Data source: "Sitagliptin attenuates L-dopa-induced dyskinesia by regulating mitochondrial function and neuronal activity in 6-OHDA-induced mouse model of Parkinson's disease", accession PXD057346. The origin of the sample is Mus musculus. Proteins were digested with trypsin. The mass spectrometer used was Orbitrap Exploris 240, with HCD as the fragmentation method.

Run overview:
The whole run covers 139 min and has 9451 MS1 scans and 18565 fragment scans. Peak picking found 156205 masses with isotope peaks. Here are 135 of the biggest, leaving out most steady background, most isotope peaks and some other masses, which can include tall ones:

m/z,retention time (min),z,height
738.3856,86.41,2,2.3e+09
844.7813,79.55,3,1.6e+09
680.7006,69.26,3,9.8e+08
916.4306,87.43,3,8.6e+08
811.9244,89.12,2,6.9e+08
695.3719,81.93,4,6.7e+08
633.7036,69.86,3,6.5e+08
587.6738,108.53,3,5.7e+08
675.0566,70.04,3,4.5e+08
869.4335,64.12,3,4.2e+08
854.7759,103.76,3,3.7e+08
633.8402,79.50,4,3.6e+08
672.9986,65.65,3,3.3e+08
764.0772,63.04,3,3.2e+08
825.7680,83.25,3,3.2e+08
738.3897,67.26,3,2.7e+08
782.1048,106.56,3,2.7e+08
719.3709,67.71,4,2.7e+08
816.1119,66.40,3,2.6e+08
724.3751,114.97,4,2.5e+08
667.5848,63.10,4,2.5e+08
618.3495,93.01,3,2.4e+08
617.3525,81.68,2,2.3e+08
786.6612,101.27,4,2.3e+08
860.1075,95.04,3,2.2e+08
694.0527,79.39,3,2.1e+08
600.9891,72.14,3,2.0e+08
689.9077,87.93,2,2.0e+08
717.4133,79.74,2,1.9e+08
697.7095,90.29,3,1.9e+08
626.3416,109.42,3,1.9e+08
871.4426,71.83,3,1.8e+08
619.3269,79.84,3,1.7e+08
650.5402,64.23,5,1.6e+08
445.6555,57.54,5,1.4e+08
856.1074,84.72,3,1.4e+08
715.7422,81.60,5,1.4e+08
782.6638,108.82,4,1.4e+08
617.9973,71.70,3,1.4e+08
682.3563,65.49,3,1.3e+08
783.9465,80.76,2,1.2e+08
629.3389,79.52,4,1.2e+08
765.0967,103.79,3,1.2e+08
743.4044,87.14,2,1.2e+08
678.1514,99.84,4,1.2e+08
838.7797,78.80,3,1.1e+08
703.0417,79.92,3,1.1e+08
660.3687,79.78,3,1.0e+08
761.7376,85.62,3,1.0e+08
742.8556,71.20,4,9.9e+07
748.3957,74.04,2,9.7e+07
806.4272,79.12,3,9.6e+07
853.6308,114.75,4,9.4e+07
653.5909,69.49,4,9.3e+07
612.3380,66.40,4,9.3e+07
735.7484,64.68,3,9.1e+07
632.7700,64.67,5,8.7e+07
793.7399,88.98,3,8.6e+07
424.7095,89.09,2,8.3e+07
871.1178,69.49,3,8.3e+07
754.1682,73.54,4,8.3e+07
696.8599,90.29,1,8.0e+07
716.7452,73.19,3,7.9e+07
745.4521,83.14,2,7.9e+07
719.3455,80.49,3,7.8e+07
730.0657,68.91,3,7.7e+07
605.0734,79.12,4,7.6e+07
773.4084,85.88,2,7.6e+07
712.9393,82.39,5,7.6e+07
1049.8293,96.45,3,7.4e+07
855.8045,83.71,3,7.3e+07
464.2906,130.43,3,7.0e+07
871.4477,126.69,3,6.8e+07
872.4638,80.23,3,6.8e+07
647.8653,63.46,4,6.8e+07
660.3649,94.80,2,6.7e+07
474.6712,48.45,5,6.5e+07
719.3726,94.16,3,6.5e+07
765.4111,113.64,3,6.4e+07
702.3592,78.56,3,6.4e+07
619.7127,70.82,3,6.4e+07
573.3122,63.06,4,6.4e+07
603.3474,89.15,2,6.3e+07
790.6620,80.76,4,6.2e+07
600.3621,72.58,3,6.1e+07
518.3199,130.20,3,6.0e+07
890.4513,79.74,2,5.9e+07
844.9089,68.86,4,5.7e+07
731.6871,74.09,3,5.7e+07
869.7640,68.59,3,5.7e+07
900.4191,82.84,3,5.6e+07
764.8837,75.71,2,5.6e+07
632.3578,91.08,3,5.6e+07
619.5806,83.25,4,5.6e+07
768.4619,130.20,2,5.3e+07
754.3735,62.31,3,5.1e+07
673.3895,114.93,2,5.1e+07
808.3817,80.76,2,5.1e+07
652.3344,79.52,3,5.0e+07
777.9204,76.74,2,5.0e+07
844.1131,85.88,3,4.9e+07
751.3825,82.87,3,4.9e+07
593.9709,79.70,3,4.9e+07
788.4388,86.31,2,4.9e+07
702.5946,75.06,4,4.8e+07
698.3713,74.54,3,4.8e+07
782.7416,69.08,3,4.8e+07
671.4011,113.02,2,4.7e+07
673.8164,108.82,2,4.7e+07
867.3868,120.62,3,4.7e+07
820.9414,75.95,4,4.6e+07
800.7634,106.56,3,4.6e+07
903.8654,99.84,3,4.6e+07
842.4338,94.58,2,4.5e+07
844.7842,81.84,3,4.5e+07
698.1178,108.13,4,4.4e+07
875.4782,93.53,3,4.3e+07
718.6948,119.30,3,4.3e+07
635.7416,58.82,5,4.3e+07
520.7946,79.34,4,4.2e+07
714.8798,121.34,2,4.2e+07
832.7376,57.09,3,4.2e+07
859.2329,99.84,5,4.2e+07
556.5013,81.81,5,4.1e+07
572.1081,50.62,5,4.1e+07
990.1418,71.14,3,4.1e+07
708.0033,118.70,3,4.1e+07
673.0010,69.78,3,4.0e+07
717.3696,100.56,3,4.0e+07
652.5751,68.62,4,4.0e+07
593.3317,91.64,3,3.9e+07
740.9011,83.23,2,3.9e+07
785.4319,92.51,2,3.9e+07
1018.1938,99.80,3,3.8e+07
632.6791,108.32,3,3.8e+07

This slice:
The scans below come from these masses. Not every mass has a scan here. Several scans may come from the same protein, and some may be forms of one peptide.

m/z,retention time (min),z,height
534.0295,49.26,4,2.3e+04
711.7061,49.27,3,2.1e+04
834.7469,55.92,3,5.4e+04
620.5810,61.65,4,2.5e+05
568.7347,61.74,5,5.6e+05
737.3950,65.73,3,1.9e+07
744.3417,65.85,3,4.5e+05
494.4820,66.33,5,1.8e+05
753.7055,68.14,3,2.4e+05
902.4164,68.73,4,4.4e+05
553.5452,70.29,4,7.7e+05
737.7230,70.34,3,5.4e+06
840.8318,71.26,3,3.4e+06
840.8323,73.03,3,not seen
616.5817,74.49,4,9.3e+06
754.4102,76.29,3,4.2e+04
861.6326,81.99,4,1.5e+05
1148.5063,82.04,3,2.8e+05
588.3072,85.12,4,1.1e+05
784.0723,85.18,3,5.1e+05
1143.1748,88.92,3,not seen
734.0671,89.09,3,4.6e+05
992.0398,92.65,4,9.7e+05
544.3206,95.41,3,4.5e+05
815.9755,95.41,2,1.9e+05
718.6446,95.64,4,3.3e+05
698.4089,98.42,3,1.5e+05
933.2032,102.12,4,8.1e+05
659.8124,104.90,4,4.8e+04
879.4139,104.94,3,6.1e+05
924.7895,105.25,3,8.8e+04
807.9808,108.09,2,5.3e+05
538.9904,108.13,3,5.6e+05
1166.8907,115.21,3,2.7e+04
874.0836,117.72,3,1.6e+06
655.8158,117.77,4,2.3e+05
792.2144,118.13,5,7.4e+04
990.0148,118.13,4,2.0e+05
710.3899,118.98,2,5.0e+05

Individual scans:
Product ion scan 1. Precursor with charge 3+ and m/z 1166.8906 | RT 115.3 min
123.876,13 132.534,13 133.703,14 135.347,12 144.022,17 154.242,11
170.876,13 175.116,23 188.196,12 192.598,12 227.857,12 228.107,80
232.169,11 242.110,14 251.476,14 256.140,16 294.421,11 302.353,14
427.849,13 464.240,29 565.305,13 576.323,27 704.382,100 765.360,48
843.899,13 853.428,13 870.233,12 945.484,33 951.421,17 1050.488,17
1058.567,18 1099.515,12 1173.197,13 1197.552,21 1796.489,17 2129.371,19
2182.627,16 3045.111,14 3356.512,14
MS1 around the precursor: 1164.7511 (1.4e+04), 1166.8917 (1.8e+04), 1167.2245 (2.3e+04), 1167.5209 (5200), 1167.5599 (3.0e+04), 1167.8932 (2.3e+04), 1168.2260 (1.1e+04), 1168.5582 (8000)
Fragment matches: 175.116 = y1+, 765.360 = y7+, 951.421 = y9+, 1050.488 = y10+, 1197.552 = y11+, 576.323 = b4+, 704.382 = b5+, 945.484 = b8+, 1058.567 = b9+, 242.110 = int(PSG)
Match: [+229.1629]-AGFAQPSGLALASEEPWSC[+57.0215]LFVADSESSTVR (prob. 90%)
From: NHL repeat-containing protein 2 (Nhlrc2, Q8BZW8)

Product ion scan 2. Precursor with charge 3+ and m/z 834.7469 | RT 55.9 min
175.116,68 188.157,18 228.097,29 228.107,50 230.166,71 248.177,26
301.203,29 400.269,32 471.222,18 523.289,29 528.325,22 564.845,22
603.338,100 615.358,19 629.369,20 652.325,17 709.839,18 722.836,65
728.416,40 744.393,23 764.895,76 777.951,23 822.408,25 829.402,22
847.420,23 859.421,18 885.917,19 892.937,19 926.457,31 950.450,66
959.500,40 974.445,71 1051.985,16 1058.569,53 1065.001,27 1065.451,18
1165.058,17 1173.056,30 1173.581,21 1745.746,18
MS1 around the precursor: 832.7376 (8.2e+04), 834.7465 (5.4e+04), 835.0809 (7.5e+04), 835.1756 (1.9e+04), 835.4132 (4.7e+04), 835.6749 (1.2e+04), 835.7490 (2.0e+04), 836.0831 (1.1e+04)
Fragment matches: 175.116 = y1+, 603.338 = y5+, 959.500 = y8+, 1058.569 = y9+, 764.895 = y13++, 822.408 = y14++, 1051.985 = y18++, 301.203 = b1+, 400.269 = b2+, 528.325 = b3+, 615.358 = b4+, 744.393 = b5+, 859.421 = b6+, 974.445 = b7+, 722.836 = b11++, 892.937 = b14++, 950.450 = b15++, 471.222 = int(DARQ), 230.166 = whole tag
Match: [+229.1629]-AVQSEDDARQDVIQDVEISR (prob. 99%)
From: MAP kinase-activating death domain protein (Madd, Q80U28)

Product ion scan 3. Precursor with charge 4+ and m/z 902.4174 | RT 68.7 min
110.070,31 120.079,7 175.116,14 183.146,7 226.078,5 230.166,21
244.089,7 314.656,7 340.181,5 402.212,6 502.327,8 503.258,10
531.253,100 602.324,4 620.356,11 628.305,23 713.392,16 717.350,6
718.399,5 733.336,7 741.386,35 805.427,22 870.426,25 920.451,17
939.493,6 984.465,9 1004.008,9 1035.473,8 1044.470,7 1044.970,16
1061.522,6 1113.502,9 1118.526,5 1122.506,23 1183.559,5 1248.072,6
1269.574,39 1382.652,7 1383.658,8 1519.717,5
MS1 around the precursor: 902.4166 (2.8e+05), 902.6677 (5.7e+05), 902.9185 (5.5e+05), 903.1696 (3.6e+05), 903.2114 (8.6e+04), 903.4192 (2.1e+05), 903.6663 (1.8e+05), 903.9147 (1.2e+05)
Fragment matches: 175.116 = y1+, 502.327 = y4+, 718.399 = y6+, 805.427 = y7+, 920.451 = y8+, 1122.506 = y10+, 1269.574 = y11+, 1382.652 = y12+, 1519.717 = y13+, 1118.526 = y17++, 402.212 = b2+, 531.253 = b3+, 628.305 = b4+, 741.386 = b5+, 870.426 = b6+, 984.465 = b7+, 1113.502 = b8+, 1044.470 = b14++, 1035.473 = b14-H2O++, 503.258 = a3+, 713.392 = a5+, 226.078 = int(EN-H2O), 244.089 = int(EN), 340.181 = int(EPI), 602.324 = int(DEK[+229.1629]), 717.350 = int(DDEK[+229.1629]), 110.070 = immonium H, 120.079 = immonium F, 230.166 = whole tag, 1044.970 = b14++ isotope, 1383.658 = y12+ isotope
Match: [+229.1629]-DGEPIENEEEDDEK[+229.1629]HIFSDDSSELTIR (prob. 99%)
From: Neural cell adhesion molecule 1 (Ncam1, P13595)

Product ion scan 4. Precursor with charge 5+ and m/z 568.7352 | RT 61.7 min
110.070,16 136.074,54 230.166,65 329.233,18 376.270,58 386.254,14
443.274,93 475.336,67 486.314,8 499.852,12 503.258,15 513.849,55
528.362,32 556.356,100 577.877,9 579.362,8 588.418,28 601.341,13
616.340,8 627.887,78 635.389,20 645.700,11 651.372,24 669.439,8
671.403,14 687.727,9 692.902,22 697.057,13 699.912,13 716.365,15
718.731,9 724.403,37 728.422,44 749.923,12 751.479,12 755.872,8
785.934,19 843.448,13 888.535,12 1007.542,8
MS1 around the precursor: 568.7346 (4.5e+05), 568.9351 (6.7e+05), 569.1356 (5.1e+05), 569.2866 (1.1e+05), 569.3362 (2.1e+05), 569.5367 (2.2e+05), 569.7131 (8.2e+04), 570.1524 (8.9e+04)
Fragment matches: 376.270 = y1+, 475.336 = y2+, 588.418 = y3+, 751.479 = y4+, 888.535 = y5+, 579.362 = y7++, 627.887 = y8++, 671.403 = y9++, 699.912 = y10++, 728.422 = y11++, 785.934 = y12++, 843.448 = y13++, 724.403 = y15+++, 329.233 = b1+, 443.274 = b2+, 556.356 = b3+, 669.439 = b4+, 513.849 = b5++, 577.877 = b6++, 635.389 = b7++, 692.902 = b8++, 749.923 = b10++, 651.372 = b14+++, 697.057 = b15+++, 528.362 = a3+, 486.314 = int(K[+229.1629]Q), 601.341 = int(K[+229.1629]QD), 716.365 = int(K[+229.1629]QDD), 110.070 = immonium H, 136.074 = immonium Y, 230.166 = whole tag
Match: [+229.1629]-VNLIK[+229.1629]QDDGGSPIRHYLVK[+229.1629] (prob. 99%)
From: Neural cell adhesion molecule 1 (Ncam1, P13595)

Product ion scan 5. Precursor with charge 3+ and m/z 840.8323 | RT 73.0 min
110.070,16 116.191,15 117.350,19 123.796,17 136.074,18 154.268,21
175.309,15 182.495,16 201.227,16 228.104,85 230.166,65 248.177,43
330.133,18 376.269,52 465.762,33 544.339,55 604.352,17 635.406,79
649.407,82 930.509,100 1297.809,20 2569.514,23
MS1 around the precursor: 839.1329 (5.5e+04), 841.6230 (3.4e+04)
Fragment matches: 376.269 = y1+, 930.509 = y6+, 465.762 = y6++, 544.339 = b7++, 1297.809 = b9+, 649.407 = b9++, 230.166 = whole tag
Match: [+229.1629]-ATAGISK[+229.1629]PLPPVPPSIC[+57.0215]K[+229.1629] (prob. 60%)
From: MAP kinase-activating death domain protein (Madd, Q80U28), if the peptide is right

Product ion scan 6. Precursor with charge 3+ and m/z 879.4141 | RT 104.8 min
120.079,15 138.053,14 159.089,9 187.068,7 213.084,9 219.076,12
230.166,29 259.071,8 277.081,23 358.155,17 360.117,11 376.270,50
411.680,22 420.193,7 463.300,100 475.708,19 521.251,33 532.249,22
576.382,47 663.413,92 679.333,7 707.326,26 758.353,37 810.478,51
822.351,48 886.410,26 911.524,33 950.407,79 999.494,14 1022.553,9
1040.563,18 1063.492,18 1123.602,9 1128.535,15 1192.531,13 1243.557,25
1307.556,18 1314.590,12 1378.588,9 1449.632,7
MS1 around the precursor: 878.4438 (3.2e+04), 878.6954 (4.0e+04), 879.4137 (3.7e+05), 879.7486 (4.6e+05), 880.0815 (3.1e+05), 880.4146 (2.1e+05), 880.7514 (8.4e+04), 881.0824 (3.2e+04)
Fragment matches: 376.270 = y1+, 463.300 = y2+, 576.382 = y3+, 663.413 = y4+, 810.478 = y5+, 911.524 = y6+, 1040.563 = y7+, 521.251 = b3+, 707.326 = b4+, 822.351 = b5+, 950.407 = b6+, 1063.492 = b7+, 1192.531 = b8+, 1307.556 = b9+, 1378.588 = b10+, 1449.632 = b11+, 1022.553 = y7-H2O+, 1123.602 = y8-CH4SO+, 758.353 = b5-CH4SO+, 886.410 = b6-CH4SO+, 999.494 = b7-CH4SO+, 1128.535 = b8-CH4SO+, 1243.557 = b9-CH4SO+, 1314.590 = b10-CH4SO+, 679.333 = a4+, 187.068 = int(DA), 219.076 = int(AM[+15.9949]), 259.071 = int(M[+15.9949]E-H2O), 277.081 = int(M[+15.9949]E), 358.155 = int(LED), 120.079 = immonium F, 159.089 = immonium W, 230.166 = whole tag
Match: [+229.1629]-GSM[+15.9949]WDQLEDAAM[+15.9949]ETFSLSK[+229.1629] (prob. 99%)
From: MAP kinase-activating death domain protein (Madd, Q80U28)

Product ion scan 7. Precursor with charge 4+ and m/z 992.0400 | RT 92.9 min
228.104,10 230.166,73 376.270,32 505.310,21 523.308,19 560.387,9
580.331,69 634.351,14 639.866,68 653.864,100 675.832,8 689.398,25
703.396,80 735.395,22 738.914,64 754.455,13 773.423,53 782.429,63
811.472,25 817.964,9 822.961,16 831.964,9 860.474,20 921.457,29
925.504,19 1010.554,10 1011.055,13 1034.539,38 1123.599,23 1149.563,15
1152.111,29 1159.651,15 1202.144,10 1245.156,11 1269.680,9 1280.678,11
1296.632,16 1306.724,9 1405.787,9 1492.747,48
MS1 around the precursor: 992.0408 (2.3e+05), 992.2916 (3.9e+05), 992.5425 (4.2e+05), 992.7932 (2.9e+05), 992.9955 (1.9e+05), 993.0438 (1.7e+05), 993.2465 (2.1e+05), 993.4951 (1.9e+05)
Fragment matches: 376.270 = y1+, 505.310 = y2+, 634.351 = y3+, 735.395 = y4+, 921.457 = y6+, 1034.539 = y7+, 1149.563 = y8+, 1296.632 = y9+, 1492.747 = y11+, 925.504 = y12++, 1010.554 = y14++, 1123.599 = y16++, 1152.111 = y17++, 1245.156 = y19++, 1280.678 = y20++, 523.308 = b5++, 1159.651 = b6+, 580.331 = b6++, 1306.724 = b7+, 653.864 = b7++, 1405.787 = b8+, 703.396 = b8++, 738.914 = b9++, 782.429 = b10++, 831.964 = b11++, 860.474 = b12++, 773.423 = b10-H2O++, 822.961 = b11-H2O++, 754.455 = int(PEGIK[+229.1629]), 230.166 = whole tag, 1011.055 = y14++ isotope
Match: [+229.1629]-SLK[+229.1629]EENFVASVGPEGIK[+229.1629]PVFDLGETEEK[+229.1629] (prob. 99%)
From: a variant or close relative of MAP kinase-activating death domain protein (Madd, Q80U28)

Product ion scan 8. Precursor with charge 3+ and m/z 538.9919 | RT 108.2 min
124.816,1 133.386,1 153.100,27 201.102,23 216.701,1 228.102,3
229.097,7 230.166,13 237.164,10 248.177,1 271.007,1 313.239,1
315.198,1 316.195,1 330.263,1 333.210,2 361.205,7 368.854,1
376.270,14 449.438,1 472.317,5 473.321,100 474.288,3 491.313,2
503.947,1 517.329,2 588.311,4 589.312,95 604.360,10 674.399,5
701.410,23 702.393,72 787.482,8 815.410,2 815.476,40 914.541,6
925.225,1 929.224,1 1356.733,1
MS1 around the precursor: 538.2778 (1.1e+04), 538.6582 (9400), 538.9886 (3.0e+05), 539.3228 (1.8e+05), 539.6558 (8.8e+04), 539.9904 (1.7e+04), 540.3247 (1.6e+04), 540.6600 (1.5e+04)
Fragment matches: 376.270 = y1+, 473.321 = y2+, 237.164 = y2++, 604.360 = y3+, 701.410 = y4+, 361.205 = b1+, 474.288 = b2+, 589.312 = b3+, 702.393 = b4+, 815.476 = b5+, 914.541 = b6+, 333.210 = a1+, 674.399 = a4+, 787.482 = a5+, 201.102 = int(PM-CO), 229.097 = int(PM), 230.166 = whole tag
Match: [+229.1629]-MLDLLVPMPK[+229.1629] (prob. 90%)
From: Voltage-dependent R-type calcium channel subunit alpha-1E (Cacna1e, Q61290)

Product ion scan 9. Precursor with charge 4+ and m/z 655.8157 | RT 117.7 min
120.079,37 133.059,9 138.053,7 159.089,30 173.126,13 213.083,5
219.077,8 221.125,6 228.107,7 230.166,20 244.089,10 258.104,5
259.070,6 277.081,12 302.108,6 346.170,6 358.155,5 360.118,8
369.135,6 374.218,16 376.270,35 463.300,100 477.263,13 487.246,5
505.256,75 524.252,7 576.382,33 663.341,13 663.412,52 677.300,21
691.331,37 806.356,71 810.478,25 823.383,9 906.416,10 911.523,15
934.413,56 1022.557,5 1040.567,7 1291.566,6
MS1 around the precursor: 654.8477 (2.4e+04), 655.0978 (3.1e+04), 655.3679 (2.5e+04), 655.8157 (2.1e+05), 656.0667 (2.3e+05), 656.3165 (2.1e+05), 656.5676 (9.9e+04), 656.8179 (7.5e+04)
Against scan 6, this peptide measures about 15.99 Da lighter. The peaks in common include that scan's y1+, y2+, y3+, y4+, y5+, y6+ and y7+. Moved by the same mass: scan 6's b3+ to 505.256, b4+ to 691.331, b5+ to 806.356, b6+ to 934.413, b9+ to 1291.566.
Fragment matches: 376.270 = y1+, 463.300 = y2+, 576.382 = y3+, 663.412 = y4+, 810.478 = y5+, 911.523 = y6+, 1040.567 = y7+, 374.218 = b2+, 505.256 = b3+, 691.331 = b4+, 806.356 = b5+, 934.413 = b6+, 1291.566 = b9+, 1022.557 = y7-H2O+, 487.246 = b3-H2O+, 477.263 = a3+, 663.341 = a4+, 906.416 = a6+, 219.077 = int(SM), 244.089 = int(DQ), 258.104 = int(DAA), 259.070 = int(M[+15.9949]E-H2O), 277.081 = int(M[+15.9949]E), 302.108 = int(WD), 358.155 = int(LED), 120.079 = immonium F, 159.089 = immonium W, 230.166 = whole tag
Match: [+229.1629]-GSMWDQLEDAAM[+15.9949]ETFSLSK[+229.1629] (prob. 99%)
From: MAP kinase-activating death domain protein (Madd, Q80U28)

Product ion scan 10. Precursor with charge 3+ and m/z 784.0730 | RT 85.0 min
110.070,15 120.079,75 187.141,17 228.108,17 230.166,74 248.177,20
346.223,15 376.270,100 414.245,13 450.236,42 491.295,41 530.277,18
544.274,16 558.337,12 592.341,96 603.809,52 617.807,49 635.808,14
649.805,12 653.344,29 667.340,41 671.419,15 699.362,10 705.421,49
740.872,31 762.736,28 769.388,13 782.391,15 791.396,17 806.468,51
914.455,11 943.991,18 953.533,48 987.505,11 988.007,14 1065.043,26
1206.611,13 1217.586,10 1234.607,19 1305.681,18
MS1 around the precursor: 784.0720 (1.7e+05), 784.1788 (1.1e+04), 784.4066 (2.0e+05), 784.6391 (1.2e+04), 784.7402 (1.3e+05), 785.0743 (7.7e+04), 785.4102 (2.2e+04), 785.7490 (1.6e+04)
Fragment matches: 376.270 = y1+, 491.295 = y2+, 592.341 = y3+, 705.421 = y4+, 806.468 = y5+, 953.533 = y6+, 943.991 = y14++, 987.505 = y15++, 649.805 = b9++, 1234.607 = b9-CH4SO+, 762.736 = precursor-CH4SO+++, 120.079 = immonium F, 230.166 = whole tag, 988.007 = y15++ isotope
Match: [+229.1629]-M[+15.9949]SLRDDTSFVFTLTDK[+229.1629] (prob. 99%)
From: MAP kinase-activating death domain protein (Madd, Q80U28)

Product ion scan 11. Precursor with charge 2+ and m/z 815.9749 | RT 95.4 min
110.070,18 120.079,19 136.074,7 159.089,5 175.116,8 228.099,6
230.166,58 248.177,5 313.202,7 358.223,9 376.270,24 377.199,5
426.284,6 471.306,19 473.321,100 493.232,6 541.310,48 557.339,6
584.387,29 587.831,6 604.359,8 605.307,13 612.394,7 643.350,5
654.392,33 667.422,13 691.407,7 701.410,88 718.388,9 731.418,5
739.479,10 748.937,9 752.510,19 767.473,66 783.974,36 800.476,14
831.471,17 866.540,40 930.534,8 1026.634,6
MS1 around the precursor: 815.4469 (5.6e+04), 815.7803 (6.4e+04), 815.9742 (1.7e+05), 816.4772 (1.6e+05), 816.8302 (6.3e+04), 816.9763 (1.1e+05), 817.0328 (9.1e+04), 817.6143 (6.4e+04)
Relative to scan 8, the neutral mass is about 15.98 Da heavier. Shared peaks include that scan's y1+, y2+, y3+ and y4+. Shifted by that mass: that scan's b3+ to 605.307, b4+ to 718.388, b5+ to 831.471, b6+ to 930.534.
Fragment matches: 376.270 = y1+, 473.321 = y2+, 604.359 = y3+, 701.410 = y4+, 800.476 = y5+, 1026.634 = y7+, 377.199 = b1+, 605.307 = b3+, 718.388 = b4+, 831.471 = b5+, 930.534 = b6+, 426.284 = b2-CH4SO+, 541.310 = b3-CH4SO+, 654.392 = b4-CH4SO+, 767.473 = b5-CH4SO+, 866.540 = b6-CH4SO+, 783.974 = precursor-CH4SO++, 230.166 = whole tag
Match: [+229.1629]-M[+15.9949]LDLLVPMPK[+229.1629] (prob. 99%)
From: Voltage-dependent R-type calcium channel subunit alpha-1E (Cacna1e, Q61290)

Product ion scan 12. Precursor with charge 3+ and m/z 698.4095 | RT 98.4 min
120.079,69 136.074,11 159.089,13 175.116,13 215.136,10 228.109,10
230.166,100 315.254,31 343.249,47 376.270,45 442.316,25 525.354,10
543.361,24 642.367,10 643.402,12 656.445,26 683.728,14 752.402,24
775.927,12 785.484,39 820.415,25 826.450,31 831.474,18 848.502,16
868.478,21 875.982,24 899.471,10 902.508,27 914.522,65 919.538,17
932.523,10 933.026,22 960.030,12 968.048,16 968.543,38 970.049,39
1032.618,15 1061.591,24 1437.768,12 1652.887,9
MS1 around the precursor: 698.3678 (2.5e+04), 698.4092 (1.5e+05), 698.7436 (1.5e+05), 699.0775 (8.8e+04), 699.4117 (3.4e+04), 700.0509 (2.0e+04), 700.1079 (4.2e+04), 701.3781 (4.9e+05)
Fragment matches: 376.270 = y1+, 848.502 = y5+, 919.538 = y6+, 1032.618 = y7+, 1437.768 = y10+, 775.927 = y11++, 826.450 = y12++, 875.982 = y13++, 343.249 = b1+, 442.316 = b2+, 543.361 = b3+, 656.445 = b4+, 785.484 = b5+, 914.522 = b6+, 1061.591 = b7+, 643.402 = y3-NH3+, 831.474 = y5-NH3+, 902.508 = y6-NH3+, 525.354 = b3-H2O+, 315.254 = a1+, 215.136 = int(TL), 120.079 = immonium F, 230.166 = whole tag
Match: [+229.1629]-LVTLEEFLASTQRK[+229.1629] (prob. 99%)
From: Nucleobindin-1 (Nucb1, Q02819)

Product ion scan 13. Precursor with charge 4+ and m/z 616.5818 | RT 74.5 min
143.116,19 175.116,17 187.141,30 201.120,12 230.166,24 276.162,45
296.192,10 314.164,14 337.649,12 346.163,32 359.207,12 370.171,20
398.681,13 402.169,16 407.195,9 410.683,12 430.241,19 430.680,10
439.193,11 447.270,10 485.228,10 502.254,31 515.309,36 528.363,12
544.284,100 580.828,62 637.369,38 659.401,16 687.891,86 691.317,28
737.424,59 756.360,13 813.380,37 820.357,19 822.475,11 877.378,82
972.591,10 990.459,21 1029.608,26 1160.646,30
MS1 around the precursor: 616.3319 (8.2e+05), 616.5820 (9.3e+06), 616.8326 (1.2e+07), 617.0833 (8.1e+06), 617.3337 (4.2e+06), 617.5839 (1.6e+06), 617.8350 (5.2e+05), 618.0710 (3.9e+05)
Fragment matches: 175.116 = y1+, 276.162 = y2+, 502.254 = y4+, 972.591 = y6+, 1029.608 = y7+, 515.309 = y7++, 1160.646 = y8+, 580.828 = y8++, 637.369 = y9++, 687.891 = y10++, 737.424 = y11++, 822.475 = y13++, 359.207 = b1+, 430.241 = b2+, 544.284 = b3+, 691.317 = b4+, 820.357 = b5+, 877.378 = b6+, 990.459 = b7+, 485.228 = y4-NH3+, 756.360 = b5-CH4SO+, 813.380 = b6-CH4SO+, 201.120 = int(VT), 528.363 = int(GLK[+229.1629]), 659.401 = int(MGLK[+229.1629]), 230.166 = whole tag
Match: [+229.1629]-EANM[+15.9949]EGIVTIMGLK[+229.1629]PETR (prob. 99%)
From: Neural cell adhesion molecule 1 (Ncam1, P13595)

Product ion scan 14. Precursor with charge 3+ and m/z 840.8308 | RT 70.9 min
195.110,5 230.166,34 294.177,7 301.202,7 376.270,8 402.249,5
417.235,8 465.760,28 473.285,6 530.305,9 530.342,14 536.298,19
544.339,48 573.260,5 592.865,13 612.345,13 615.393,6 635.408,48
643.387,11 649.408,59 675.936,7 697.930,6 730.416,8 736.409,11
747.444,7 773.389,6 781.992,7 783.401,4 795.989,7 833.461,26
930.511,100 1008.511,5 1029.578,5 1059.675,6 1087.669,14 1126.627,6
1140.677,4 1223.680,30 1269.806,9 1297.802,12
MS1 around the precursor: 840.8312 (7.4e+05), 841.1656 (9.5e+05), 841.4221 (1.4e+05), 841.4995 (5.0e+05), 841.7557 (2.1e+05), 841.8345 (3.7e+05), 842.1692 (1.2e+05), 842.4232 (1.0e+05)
Fragment matches: 376.270 = y1+, 536.298 = y2+, 736.409 = y4+, 833.461 = y5+, 417.235 = y5++, 930.511 = y6+, 465.760 = y6++, 1029.578 = y7+, 1126.627 = y8+, 1223.680 = y9+, 612.345 = y9++, 301.202 = b1+, 402.249 = b2+, 473.285 = b3+, 530.305 = b4+, 643.387 = b5+, 730.416 = b6+, 1087.669 = b7+, 544.339 = b7++, 592.865 = b8++, 1297.802 = b9+, 649.408 = b9++, 697.930 = b10++, 795.989 = b12++, 615.393 = a5+, 1059.675 = a7+, 1269.806 = a9+, 195.110 = int(PP), 294.177 = int(PPV), 230.166 = whole tag
Match: [+229.1629]-ATAGISK[+229.1629]PLPPVPPSIC[+57.0215]K[+229.1629] (prob. 99%)
From: MAP kinase-activating death domain protein (Madd, Q80U28)

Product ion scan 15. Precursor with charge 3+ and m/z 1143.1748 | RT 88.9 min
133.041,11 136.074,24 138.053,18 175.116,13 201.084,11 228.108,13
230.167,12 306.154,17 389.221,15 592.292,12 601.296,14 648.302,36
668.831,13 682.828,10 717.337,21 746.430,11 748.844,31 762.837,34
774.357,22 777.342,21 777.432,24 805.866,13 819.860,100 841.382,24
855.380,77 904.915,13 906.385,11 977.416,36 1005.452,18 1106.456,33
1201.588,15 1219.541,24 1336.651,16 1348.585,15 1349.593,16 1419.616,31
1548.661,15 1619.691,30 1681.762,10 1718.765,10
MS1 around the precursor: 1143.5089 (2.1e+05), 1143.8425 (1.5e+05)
Fragment matches: 175.116 = y1+, 306.154 = y2+, 648.302 = y6+, 777.342 = y7+, 906.385 = y8+, 977.416 = y9+, 1106.456 = y10+, 1219.541 = y11+, 1348.585 = y12+, 1419.616 = y13+, 1548.661 = y14+, 1619.691 = y15+, 1718.765 = y16+, 777.432 = b4+, 389.221 = b4++, 1201.588 = b8+, 601.296 = b8++, 682.828 = b9++, 762.837 = b10++, 819.860 = b11++, 855.380 = b12++, 904.915 = b13++, 592.292 = b8-H2O++, 201.084 = int(AE), 133.041 = immonium C(cam), 136.074 = immonium Y, 230.167 = whole tag, 1349.593 = y12+ isotope
Match: [+229.1629]-LRYDSYSSYC[+57.0215]NAVAEAEIEAEEGGVEMR (prob. 99%)
From: Sodium-dependent phosphate transporter 2 (Slc20a2, Q80UP8)

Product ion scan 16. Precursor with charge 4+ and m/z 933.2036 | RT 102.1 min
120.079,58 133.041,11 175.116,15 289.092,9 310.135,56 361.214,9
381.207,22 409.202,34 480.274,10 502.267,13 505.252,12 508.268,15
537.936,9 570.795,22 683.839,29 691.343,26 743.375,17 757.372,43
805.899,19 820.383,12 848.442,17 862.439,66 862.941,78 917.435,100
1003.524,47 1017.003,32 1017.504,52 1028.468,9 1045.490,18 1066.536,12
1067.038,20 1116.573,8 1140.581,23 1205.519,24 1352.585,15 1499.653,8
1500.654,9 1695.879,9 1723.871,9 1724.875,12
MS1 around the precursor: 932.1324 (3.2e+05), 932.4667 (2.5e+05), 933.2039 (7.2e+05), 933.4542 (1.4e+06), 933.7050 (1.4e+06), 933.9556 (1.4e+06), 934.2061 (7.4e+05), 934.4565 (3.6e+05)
Fragment matches: 175.116 = y1+, 361.214 = y3+, 691.343 = y6+, 820.383 = y7+, 917.435 = y8+, 1045.490 = y9+, 1205.519 = y10+, 1352.585 = y11+, 1499.653 = y12+, 1003.524 = b6+, 502.267 = b6++, 1140.581 = b7+, 570.795 = b7++, 683.839 = b9++, 757.372 = b10++, 505.252 = b10+++, 805.899 = b11++, 1723.871 = b12+, 862.439 = b12++, 1017.003 = b15++, 1066.536 = b16++, 1028.468 = y9-NH3+, 1695.879 = a12+, 289.092 = int(C[+57.0215]Q), 310.135 = int(PPD), 409.202 = int(PPDV), 508.268 = int(PPDVV), 120.079 = immonium F, 133.041 = immonium C(cam), 862.941 = b12++ isotope, 1017.504 = b15++ isotope, 1067.038 = b16++ isotope, 1500.654 = y12+ isotope, 1724.875 = b12+ isotope
Match: [+229.1629]-RYPLEDHPEFPLPPDVVFFC[+57.0215]QPEGC[+57.0215]LSVR (prob. 99%)
From: MAP kinase-activating death domain protein (Madd, Q80U28)

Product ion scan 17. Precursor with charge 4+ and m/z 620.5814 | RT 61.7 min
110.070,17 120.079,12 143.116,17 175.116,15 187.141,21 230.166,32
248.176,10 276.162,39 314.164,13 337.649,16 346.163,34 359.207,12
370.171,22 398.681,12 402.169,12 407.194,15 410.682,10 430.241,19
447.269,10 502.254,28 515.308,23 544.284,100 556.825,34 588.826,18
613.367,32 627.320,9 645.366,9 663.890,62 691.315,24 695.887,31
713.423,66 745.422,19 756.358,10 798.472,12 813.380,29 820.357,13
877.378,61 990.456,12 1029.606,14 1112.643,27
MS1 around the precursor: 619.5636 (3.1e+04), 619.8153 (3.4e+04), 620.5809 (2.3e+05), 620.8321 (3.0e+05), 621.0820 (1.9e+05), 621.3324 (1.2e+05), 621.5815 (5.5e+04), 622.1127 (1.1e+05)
Relative to scan 13, this peptide measures about 16.00 Da heavier. Recurring here: scan 13's b5+, b6+, b7+, y1+, y2+, y4+, y7+ and y7++. Shifted by that mass, divided by the ion's charge: that scan's y8++ to 588.826, y9++ to 645.366, y10++ to 695.887, y11++ to 745.422.
Fragment matches: 175.116 = y1+, 276.162 = y2+, 502.254 = y4+, 1029.606 = y7+, 515.308 = y7++, 588.826 = y8++, 645.366 = y9++, 695.887 = y10++, 745.422 = y11++, 359.207 = b1+, 430.241 = b2+, 544.284 = b3+, 691.315 = b4+, 820.357 = b5+, 877.378 = b6+, 990.456 = b7+, 1112.643 = y8-CH4SO+, 556.825 = y8-CH4SO++, 613.367 = y9-CH4SO++, 663.890 = y10-CH4SO++, 713.423 = y11-CH4SO++, 627.320 = b4-CH4SO+, 756.358 = b5-CH4SO+, 813.380 = b6-CH4SO+, 230.166 = whole tag
Match: [+229.1629]-EANM[+15.9949]EGIVTIM[+15.9949]GLK[+229.1629]PETR (prob. 99%)
From: Neural cell adhesion molecule 1 (Ncam1, P13595)

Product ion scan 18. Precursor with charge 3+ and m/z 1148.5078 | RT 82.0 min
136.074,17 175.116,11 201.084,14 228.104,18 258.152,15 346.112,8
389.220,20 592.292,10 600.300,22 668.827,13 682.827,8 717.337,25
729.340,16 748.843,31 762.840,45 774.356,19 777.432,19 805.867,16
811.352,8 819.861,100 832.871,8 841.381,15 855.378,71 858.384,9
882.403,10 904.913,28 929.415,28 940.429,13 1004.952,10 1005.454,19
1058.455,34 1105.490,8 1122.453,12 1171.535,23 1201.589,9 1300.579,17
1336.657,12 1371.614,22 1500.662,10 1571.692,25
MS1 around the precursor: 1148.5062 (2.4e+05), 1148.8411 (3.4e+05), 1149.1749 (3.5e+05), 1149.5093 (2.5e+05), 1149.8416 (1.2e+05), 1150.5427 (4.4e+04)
Relative to scan 15, the neutral mass is about 16.00 Da heavier. Shared peaks include scan 15's b4++, b8+, b9++, b10++, b11++, b12++, b13++ and y1+. Moved by the same mass: that scan's y10+ to 1122.453.
Fragment matches: 175.116 = y1+, 1122.453 = y10+, 777.432 = b4+, 389.220 = b4++, 1201.589 = b8+, 682.827 = b9++, 762.840 = b10++, 819.861 = b11++, 855.378 = b12++, 904.913 = b13++, 940.429 = b14++, 1004.952 = b15++, 258.152 = y2-CH4SO+, 600.300 = y6-CH4SO+, 729.340 = y7-CH4SO+, 858.384 = y8-CH4SO+, 929.415 = y9-CH4SO+, 1058.455 = y10-CH4SO+, 1171.535 = y11-CH4SO+, 1300.579 = y12-CH4SO+, 1371.614 = y13-CH4SO+, 1500.662 = y14-CH4SO+, 1571.692 = y15-CH4SO+, 592.292 = b8-H2O++, 811.352 = b11-NH3++, 201.084 = int(AE), 346.112 = int(C[+57.0215]NA), 136.074 = immonium Y, 1005.454 = b15++ isotope
Match: [+229.1629]-LRYDSYSSYC[+57.0215]NAVAEAEIEAEEGGVEM[+15.9949]R (prob. 90%)
From: Sodium-dependent phosphate transporter 2 (Slc20a2, Q80UP8)

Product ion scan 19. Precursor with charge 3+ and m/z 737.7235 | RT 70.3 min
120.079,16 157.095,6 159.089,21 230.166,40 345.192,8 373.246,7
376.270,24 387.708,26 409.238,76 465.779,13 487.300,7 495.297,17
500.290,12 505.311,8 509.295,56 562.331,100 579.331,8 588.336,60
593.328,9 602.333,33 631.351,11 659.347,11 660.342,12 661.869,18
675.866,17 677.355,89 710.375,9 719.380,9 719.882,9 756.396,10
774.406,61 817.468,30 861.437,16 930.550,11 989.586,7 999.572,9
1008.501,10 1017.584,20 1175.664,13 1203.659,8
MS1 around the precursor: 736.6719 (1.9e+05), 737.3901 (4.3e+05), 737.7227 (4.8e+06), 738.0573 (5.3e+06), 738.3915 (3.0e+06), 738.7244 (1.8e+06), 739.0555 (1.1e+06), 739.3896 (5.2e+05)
Fragment matches: 376.270 = y1+, 505.311 = y2+, 562.331 = y3+, 677.355 = y4+, 774.406 = y5+, 387.708 = y5++, 861.437 = y6+, 1008.501 = y7+, 345.192 = b1+, 817.468 = b3+, 409.238 = b3++, 930.550 = b4+, 465.779 = b4++, 1017.584 = b5+, 509.295 = b5++, 1203.659 = b6+, 602.333 = b6++, 675.866 = b7++, 719.380 = b8++, 487.300 = y2-H2O+, 659.347 = y4-H2O+, 756.396 = y5-H2O+, 999.572 = b5-H2O+, 500.290 = b5-H2O++, 593.328 = b6-H2O++, 710.375 = b8-H2O++, 989.586 = a5+, 1175.664 = a6+, 120.079 = immonium F, 159.089 = immonium W, 230.166 = whole tag, 719.882 = b8++ isotope
Match: [+229.1629]-DK[+229.1629]DISWFSPN[+0.9840]GEK[+229.1629] (prob. 99%)
From: Neural cell adhesion molecule 1 (Ncam1, P13595)

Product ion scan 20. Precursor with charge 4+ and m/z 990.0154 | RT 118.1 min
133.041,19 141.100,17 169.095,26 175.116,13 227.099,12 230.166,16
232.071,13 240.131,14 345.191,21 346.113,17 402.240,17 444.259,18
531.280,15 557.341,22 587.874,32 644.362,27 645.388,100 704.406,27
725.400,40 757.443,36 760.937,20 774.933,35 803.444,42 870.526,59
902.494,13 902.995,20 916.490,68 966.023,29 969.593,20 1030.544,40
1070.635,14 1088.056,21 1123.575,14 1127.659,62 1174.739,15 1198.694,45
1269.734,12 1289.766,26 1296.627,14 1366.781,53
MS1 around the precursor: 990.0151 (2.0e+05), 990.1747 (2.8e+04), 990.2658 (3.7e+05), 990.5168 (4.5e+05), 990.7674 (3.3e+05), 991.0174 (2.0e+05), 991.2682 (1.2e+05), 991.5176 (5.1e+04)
Fragment matches: 175.116 = y1+, 402.240 = y3+, 531.280 = y4+, 644.362 = y5+, 757.443 = y6+, 870.526 = y7+, 969.593 = y8+, 1070.635 = y9+, 1127.659 = y10+, 1198.694 = y11+, 1269.734 = y12+, 1366.781 = y13+, 345.191 = b1+, 444.259 = b2+, 557.341 = b3+, 704.406 = b4+, 1174.739 = b6+, 587.874 = b6++, 1289.766 = b7+, 645.388 = b7++, 725.400 = b8++, 774.933 = b9++, 803.444 = b10++, 916.490 = b12++, 966.023 = b13++, 1030.544 = b14++, 1088.056 = b15++, 1123.575 = b16++, 141.100 = int(PA-CO), 169.095 = int(PA), 227.099 = int(PE), 232.071 = int(AC[+57.0215]), 240.131 = int(PAA), 346.113 = int(C[+57.0215]AN), 133.041 = immonium C(cam), 230.166 = whole tag
Match: [+229.1629]-DVLFLK[+229.1629]DC[+57.0215]VGPEVEN[+0.9840]AC[+57.0215]ANPAAGTVILLENLR (prob. 90%)
From: Phosphoglycerate kinase 1 (Pgk1, P09411)

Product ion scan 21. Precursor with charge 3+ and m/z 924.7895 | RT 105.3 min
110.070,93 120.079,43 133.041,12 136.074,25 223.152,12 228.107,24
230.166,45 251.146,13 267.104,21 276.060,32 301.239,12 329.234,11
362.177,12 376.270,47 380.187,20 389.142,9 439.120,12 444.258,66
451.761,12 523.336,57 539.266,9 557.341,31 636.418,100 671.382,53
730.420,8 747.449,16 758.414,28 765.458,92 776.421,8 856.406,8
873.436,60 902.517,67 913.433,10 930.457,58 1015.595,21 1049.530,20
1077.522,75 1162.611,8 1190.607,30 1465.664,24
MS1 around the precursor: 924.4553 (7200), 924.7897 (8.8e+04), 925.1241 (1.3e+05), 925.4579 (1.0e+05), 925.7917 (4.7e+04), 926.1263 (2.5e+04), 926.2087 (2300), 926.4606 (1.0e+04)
Fragment matches: 376.270 = y1+, 523.336 = y2+, 636.418 = y3+, 765.458 = y4+, 902.517 = y5+, 451.761 = y5++, 1015.595 = y6+, 329.234 = b1+, 444.258 = b2+, 557.341 = b3+, 671.382 = b4+, 758.414 = b5+, 873.436 = b6+, 930.457 = b7+, 1077.522 = b8+, 1190.607 = b9+, 1465.664 = b11+, 747.449 = y4-H2O+, 856.406 = b6-NH3+, 913.433 = b7-NH3+, 301.239 = a1+, 730.420 = a5+, 1049.530 = a8+, 1162.611 = a9+, 223.152 = int(LH-CO), 251.146 = int(LH), 267.104 = int(HE), 276.060 = int(C[+57.0215]D), 362.177 = int(ELH-H2O), 380.187 = int(ELH), 389.142 = int(IC[+57.0215]D), 439.120 = int(C[+57.0215]DY), 110.070 = immonium H, 120.079 = immonium F, 133.041 = immonium C(cam), 136.074 = immonium Y, 230.166 = whole tag
Match: [+229.1629]-VDLNSN[+0.9840]GFIC[+57.0215]DYELHELFK[+229.1629] (prob. 99%)
From: Plastin-3 (Pls3, Q99K51)

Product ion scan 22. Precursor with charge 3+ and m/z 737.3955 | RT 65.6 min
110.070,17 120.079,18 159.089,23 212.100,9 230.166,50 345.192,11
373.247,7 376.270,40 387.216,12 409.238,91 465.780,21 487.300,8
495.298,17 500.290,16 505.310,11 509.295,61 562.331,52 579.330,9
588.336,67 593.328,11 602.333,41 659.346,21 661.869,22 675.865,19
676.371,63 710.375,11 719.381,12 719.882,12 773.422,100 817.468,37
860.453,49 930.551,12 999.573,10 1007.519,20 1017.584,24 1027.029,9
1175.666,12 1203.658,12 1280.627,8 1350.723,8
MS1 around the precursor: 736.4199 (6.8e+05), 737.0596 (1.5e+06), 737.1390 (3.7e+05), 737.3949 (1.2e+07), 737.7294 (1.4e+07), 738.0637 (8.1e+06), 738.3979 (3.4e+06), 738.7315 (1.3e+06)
Relative to scan 19, the neutral mass is about 0.98 Da lighter. Shared peaks include scan 19's b5++, b6+, b6++, b7++, b8++, y1+, y2+ and y3+. Shifted by that mass, divided by the ion's charge: scan 19's y4+ to 676.371, y5+ to 773.422, y5++ to 387.216, y6+ to 860.453, y7+ to 1007.519.
Fragment matches: 376.270 = y1+, 505.310 = y2+, 562.331 = y3+, 676.371 = y4+, 773.422 = y5+, 387.216 = y5++, 860.453 = y6+, 1007.519 = y7+, 1280.627 = y9+, 345.192 = b1+, 817.468 = b3+, 409.238 = b3++, 930.551 = b4+, 465.780 = b4++, 1017.584 = b5+, 509.295 = b5++, 1203.658 = b6+, 602.333 = b6++, 1350.723 = b7+, 675.865 = b7++, 719.381 = b8++, 487.300 = y2-H2O+, 659.346 = y4-NH3+, 999.573 = b5-H2O+, 500.290 = b5-H2O++, 593.328 = b6-H2O++, 710.375 = b8-H2O++, 1175.666 = a6+, 212.100 = int(PN), 120.079 = immonium F, 159.089 = immonium W, 230.166 = whole tag, 719.882 = b8++ isotope
Match: [+229.1629]-DK[+229.1629]DISWFSPNGEK[+229.1629] (prob. 99%)
From: Neural cell adhesion molecule 1 (Ncam1, P13595)

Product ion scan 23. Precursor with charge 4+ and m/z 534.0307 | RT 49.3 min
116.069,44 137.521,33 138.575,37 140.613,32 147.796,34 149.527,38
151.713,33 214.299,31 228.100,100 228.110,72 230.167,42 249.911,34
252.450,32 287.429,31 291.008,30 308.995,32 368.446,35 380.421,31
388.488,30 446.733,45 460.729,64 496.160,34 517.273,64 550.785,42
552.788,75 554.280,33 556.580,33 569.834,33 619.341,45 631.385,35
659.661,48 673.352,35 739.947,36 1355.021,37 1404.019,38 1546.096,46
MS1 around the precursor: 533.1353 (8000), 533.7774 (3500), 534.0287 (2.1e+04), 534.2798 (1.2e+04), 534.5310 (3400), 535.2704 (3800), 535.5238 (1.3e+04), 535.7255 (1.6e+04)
Fragment matches: 673.352 = y6+, 550.785 = y10++, 460.729 = b5++, 517.273 = b6++, 552.788 = b7++, 554.280 = b12+++, 230.167 = whole tag
Match: [+229.1629]-RFEEELAAREAELNAR (prob. 90%)
From: Nucleobindin-1 (Nucb1, Q02819)

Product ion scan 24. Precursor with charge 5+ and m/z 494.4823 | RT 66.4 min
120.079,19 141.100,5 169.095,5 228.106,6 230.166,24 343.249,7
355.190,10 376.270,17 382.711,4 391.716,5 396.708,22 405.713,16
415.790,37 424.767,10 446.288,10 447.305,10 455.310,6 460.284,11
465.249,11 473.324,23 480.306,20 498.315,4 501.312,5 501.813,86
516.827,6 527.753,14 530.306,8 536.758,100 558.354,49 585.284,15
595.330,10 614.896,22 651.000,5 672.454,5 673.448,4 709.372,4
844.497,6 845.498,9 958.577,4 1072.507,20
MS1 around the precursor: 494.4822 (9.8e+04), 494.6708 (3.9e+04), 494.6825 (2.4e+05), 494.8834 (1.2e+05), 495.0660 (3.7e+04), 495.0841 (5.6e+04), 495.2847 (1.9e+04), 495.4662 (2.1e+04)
Fragment matches: 376.270 = y1+, 473.324 = y2+, 415.790 = y3++, 501.813 = y5++, 558.354 = y6++, 614.896 = y7++, 343.249 = b1+, 480.306 = b2+, 595.330 = b3+, 709.372 = b4+, 355.190 = b4++, 405.713 = b5++, 1072.507 = b7+, 536.758 = b7++, 585.284 = b8++, 455.310 = y2-H2O+, 396.708 = b5-H2O++, 527.753 = b7-H2O++, 141.100 = int(PA-CO), 169.095 = int(PA), 530.306 = int(GDK[+229.1629]), 120.079 = immonium F, 230.166 = whole tag
Match: [+229.1629]-IHN[+0.9840]NTFDPALIGDK[+229.1629]PK[+229.1629] (prob. 90%); [+229.1629]-IHNN[+0.9840]TFDPALIGDK[+229.1629]PK[+229.1629] (prob. 5%)
From: MAP kinase-activating death domain protein (Madd, Q80U28)

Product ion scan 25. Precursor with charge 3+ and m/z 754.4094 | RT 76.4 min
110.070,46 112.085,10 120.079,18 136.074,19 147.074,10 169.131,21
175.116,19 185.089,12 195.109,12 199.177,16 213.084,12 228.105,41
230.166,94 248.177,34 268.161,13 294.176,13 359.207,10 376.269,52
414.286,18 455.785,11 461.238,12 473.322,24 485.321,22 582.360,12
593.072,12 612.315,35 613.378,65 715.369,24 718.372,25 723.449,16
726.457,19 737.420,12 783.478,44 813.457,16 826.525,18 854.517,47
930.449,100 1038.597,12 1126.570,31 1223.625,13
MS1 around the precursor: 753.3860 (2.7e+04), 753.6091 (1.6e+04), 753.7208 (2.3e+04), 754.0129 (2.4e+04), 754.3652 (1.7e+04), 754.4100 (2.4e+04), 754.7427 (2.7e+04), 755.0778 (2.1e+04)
Fragment matches: 175.116 = y1+, 461.238 = y5+, 718.372 = y8+, 930.449 = y10+, 1126.570 = y12+, 1223.625 = y13+, 612.315 = y13++, 414.286 = b2+, 485.321 = b3+, 613.378 = b4+, 726.457 = b5+, 783.478 = b6+, 854.517 = b7+, 1038.597 = b9+, 826.525 = a7+, 185.089 = int(PS), 195.109 = int(PP), 213.084 = int(PD), 294.176 = int(PPV), 112.085 = immonium R-NH3, 230.166 = whole tag
Match: [+229.1629]-LAAQLGAPSPPVPDSAVASAGR (prob. 99%)
From: tRNA endonuclease ANKZF1 (Ankzf1, Q80UU1)

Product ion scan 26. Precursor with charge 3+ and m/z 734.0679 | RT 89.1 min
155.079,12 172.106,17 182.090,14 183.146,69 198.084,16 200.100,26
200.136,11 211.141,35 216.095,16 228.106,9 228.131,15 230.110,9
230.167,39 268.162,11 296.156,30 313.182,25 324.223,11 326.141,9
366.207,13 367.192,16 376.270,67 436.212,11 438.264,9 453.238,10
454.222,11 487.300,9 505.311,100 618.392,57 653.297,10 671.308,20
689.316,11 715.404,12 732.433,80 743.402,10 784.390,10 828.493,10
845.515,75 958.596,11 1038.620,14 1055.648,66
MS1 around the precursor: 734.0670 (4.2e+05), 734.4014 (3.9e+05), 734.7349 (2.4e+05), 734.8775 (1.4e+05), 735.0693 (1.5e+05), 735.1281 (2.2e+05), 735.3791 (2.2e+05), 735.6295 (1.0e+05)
Fragment matches: 376.270 = y1+, 505.311 = y2+, 618.392 = y3+, 732.433 = y4+, 845.515 = y5+, 958.596 = y6+, 1055.648 = y7+, 200.100 = b2+, 313.182 = b3+, 689.316 = b7+, 487.300 = y2-H2O+, 715.404 = y4-NH3+, 828.493 = y5-NH3+, 1038.620 = y7-NH3+, 182.090 = b2-H2O+, 296.156 = b3-NH3+, 366.207 = b4-H2O+, 367.192 = b4-NH3+, 453.238 = b5-H2O+, 454.222 = b5-NH3+, 671.308 = b7-H2O+, 784.390 = b8-H2O+, 172.106 = a2+, 183.146 = int(PI-CO), 198.084 = int(NT-H2O), 200.136 = int(LN-CO), 211.141 = int(PI), 216.095 = int(NT), 228.131 = int(LN), 230.110 = int(TQ), 324.223 = int(PIL), 438.264 = int(PILN), 230.167 = whole tag
Match: QALASMSLNTQPILNLEK[+229.1629] (prob. 99%)
From: MAP kinase-activating death domain protein (Madd, Q80U28)

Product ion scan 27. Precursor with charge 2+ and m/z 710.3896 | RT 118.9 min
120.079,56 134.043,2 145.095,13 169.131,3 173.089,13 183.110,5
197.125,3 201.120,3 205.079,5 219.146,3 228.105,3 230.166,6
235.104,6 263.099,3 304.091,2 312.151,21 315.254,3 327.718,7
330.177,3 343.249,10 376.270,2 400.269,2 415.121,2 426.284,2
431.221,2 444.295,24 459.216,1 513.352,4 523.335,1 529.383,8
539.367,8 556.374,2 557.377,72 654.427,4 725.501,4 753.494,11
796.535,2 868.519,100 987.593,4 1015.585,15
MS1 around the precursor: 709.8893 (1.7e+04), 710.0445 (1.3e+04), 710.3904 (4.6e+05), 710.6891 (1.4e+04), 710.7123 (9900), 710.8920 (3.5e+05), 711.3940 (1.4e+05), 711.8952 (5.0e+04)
Fragment matches: 134.043 = y1+, 205.079 = y2+, 343.249 = b1+, 444.295 = b2+, 557.377 = b3+, 654.427 = b4+, 753.494 = b5+, 868.519 = b6+, 1015.585 = b7+, 426.284 = b2-H2O+, 539.367 = b3-H2O+, 315.254 = a1+, 529.383 = a3+, 725.501 = a5+, 987.593 = a7+, 145.095 = int(TA-CO), 169.131 = int(PV-CO), 173.089 = int(TA), 183.110 = int(VT-H2O), 197.125 = int(PV), 201.120 = int(VT), 235.104 = int(DF-CO), 263.099 = int(DF), 312.151 = int(PVD), 459.216 = int(PVDF), 120.079 = immonium F, 230.166 = whole tag
Match: [+229.1629]-ITLPVDFVTAD (prob. 99%)
From: Phosphoglycerate kinase 1 (Pgk1, P09411)

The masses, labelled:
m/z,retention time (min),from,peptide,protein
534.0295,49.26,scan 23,[+229.1629]-RFEEELAAREAELNAR,Nucb1
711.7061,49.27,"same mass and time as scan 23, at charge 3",[+229.1629]-RFEEELAAREAELNAR,Nucb1
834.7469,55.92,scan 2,[+229.1629]-AVQSEDDARQDVIQDVEISR,Madd
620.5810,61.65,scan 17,[+229.1629]-EANM[+15.9949]EGIVTIM[+15.9949]GLK[+229.1629]PETR,Ncam1
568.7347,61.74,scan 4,[+229.1629]-VNLIK[+229.1629]QDDGGSPIRHYLVK[+229.1629],Ncam1
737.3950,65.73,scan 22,[+229.1629]-DK[+229.1629]DISWFSPNGEK[+229.1629],Ncam1
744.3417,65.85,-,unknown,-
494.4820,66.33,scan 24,[+229.1629]-IHN[+0.9840]NTFDPALIGDK[+229.1629]PK[+229.1629] (site uncertain),Madd
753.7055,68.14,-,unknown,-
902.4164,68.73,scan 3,[+229.1629]-DGEPIENEEEDDEK[+229.1629]HIFSDDSSELTIR,Ncam1
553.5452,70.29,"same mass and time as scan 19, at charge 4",[+229.1629]-DK[+229.1629]DISWFSPN[+0.9840]GEK[+229.1629],Ncam1
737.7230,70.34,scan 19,[+229.1629]-DK[+229.1629]DISWFSPN[+0.9840]GEK[+229.1629],Ncam1
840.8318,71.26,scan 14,[+229.1629]-ATAGISK[+229.1629]PLPPVPPSIC[+57.0215]K[+229.1629],Madd
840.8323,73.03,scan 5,[+229.1629]-ATAGISK[+229.1629]PLPPVPPSIC[+57.0215]K[+229.1629] (uncertain),"Madd, if the peptide is right"
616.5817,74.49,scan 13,[+229.1629]-EANM[+15.9949]EGIVTIMGLK[+229.1629]PETR,Ncam1
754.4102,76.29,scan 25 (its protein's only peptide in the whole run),[+229.1629]-LAAQLGAPSPPVPDSAVASAGR,Ankzf1 (rests on one peptide)
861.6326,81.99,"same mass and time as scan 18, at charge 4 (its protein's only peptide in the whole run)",[+229.1629]-LRYDSYSSYC[+57.0215]NAVAEAEIEAEEGGVEM[+15.9949]R,Slc20a2 (rests on one peptide)
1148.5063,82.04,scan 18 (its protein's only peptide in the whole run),[+229.1629]-LRYDSYSSYC[+57.0215]NAVAEAEIEAEEGGVEM[+15.9949]R,Slc20a2 (rests on one peptide)
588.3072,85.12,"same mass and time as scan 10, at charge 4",[+229.1629]-M[+15.9949]SLRDDTSFVFTLTDK[+229.1629],Madd
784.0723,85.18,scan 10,[+229.1629]-M[+15.9949]SLRDDTSFVFTLTDK[+229.1629],Madd
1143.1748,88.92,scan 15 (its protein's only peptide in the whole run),[+229.1629]-LRYDSYSSYC[+57.0215]NAVAEAEIEAEEGGVEMR,Slc20a2 (rests on one peptide)
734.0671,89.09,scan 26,QALASMSLNTQPILNLEK[+229.1629],Madd
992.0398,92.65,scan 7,[+229.1629]-SLK[+229.1629]EENFVASVGPEGIK[+229.1629]PVFDLGETEEK[+229.1629],a variant or close relative of Madd
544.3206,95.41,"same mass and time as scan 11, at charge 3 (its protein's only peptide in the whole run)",[+229.1629]-M[+15.9949]LDLLVPMPK[+229.1629],Cacna1e (rests on one peptide)
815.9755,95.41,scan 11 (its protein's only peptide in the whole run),[+229.1629]-M[+15.9949]LDLLVPMPK[+229.1629],Cacna1e (rests on one peptide)
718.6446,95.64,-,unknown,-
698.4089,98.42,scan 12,[+229.1629]-LVTLEEFLASTQRK[+229.1629],Nucb1
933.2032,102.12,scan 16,[+229.1629]-RYPLEDHPEFPLPPDVVFFC[+57.0215]QPEGC[+57.0215]LSVR,Madd
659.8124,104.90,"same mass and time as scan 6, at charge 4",[+229.1629]-GSM[+15.9949]WDQLEDAAM[+15.9949]ETFSLSK[+229.1629],Madd
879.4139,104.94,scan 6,[+229.1629]-GSM[+15.9949]WDQLEDAAM[+15.9949]ETFSLSK[+229.1629],Madd
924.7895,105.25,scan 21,[+229.1629]-VDLNSN[+0.9840]GFIC[+57.0215]DYELHELFK[+229.1629],Pls3
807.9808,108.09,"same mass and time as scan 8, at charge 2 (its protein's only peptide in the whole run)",[+229.1629]-MLDLLVPMPK[+229.1629],Cacna1e (rests on one peptide)
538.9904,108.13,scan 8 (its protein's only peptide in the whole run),[+229.1629]-MLDLLVPMPK[+229.1629],Cacna1e (rests on one peptide)
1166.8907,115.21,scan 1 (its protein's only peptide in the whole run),[+229.1629]-AGFAQPSGLALASEEPWSC[+57.0215]LFVADSESSTVR,Nhlrc2 (rests on one peptide)
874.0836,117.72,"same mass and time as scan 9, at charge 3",[+229.1629]-GSMWDQLEDAAM[+15.9949]ETFSLSK[+229.1629],Madd
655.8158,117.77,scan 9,[+229.1629]-GSMWDQLEDAAM[+15.9949]ETFSLSK[+229.1629],Madd
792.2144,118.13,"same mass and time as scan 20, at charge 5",[+229.1629]-DVLFLK[+229.1629]DC[+57.0215]VGPEVEN[+0.9840]AC[+57.0215]ANPAAGTVILLENLR,Pgk1
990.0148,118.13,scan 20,[+229.1629]-DVLFLK[+229.1629]DC[+57.0215]VGPEVEN[+0.9840]AC[+57.0215]ANPAAGTVILLENLR,Pgk1
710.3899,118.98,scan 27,[+229.1629]-ITLPVDFVTAD,Pgk1

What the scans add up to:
- Scans 2, 6, 7, 9, 10, 14, 16, 24 and 26: 8 peptides of MAP kinase-activating death domain protein (Madd, Q80U28) or of its close relatives. Scan 5 may belong here too.
- Scans 3, 4, 13, 17, 19 and 22: 4 peptides of Neural cell adhesion molecule 1 (Ncam1, P13595). These scans cover residues 49-61, 250-276, 555-572 and 620-638 of its 1115 residues.
- Scans 12 and 23: 2 peptides of Nucleobindin-1 (Nucb1, Q02819). These scans cover residues 310-323 and 348-363 of its 459 residues.
- Scans 20 and 27: 2 peptides of Phosphoglycerate kinase 1 (Pgk1, P09411). These scans cover residues 92-123 and 280-290 of its 417 residues.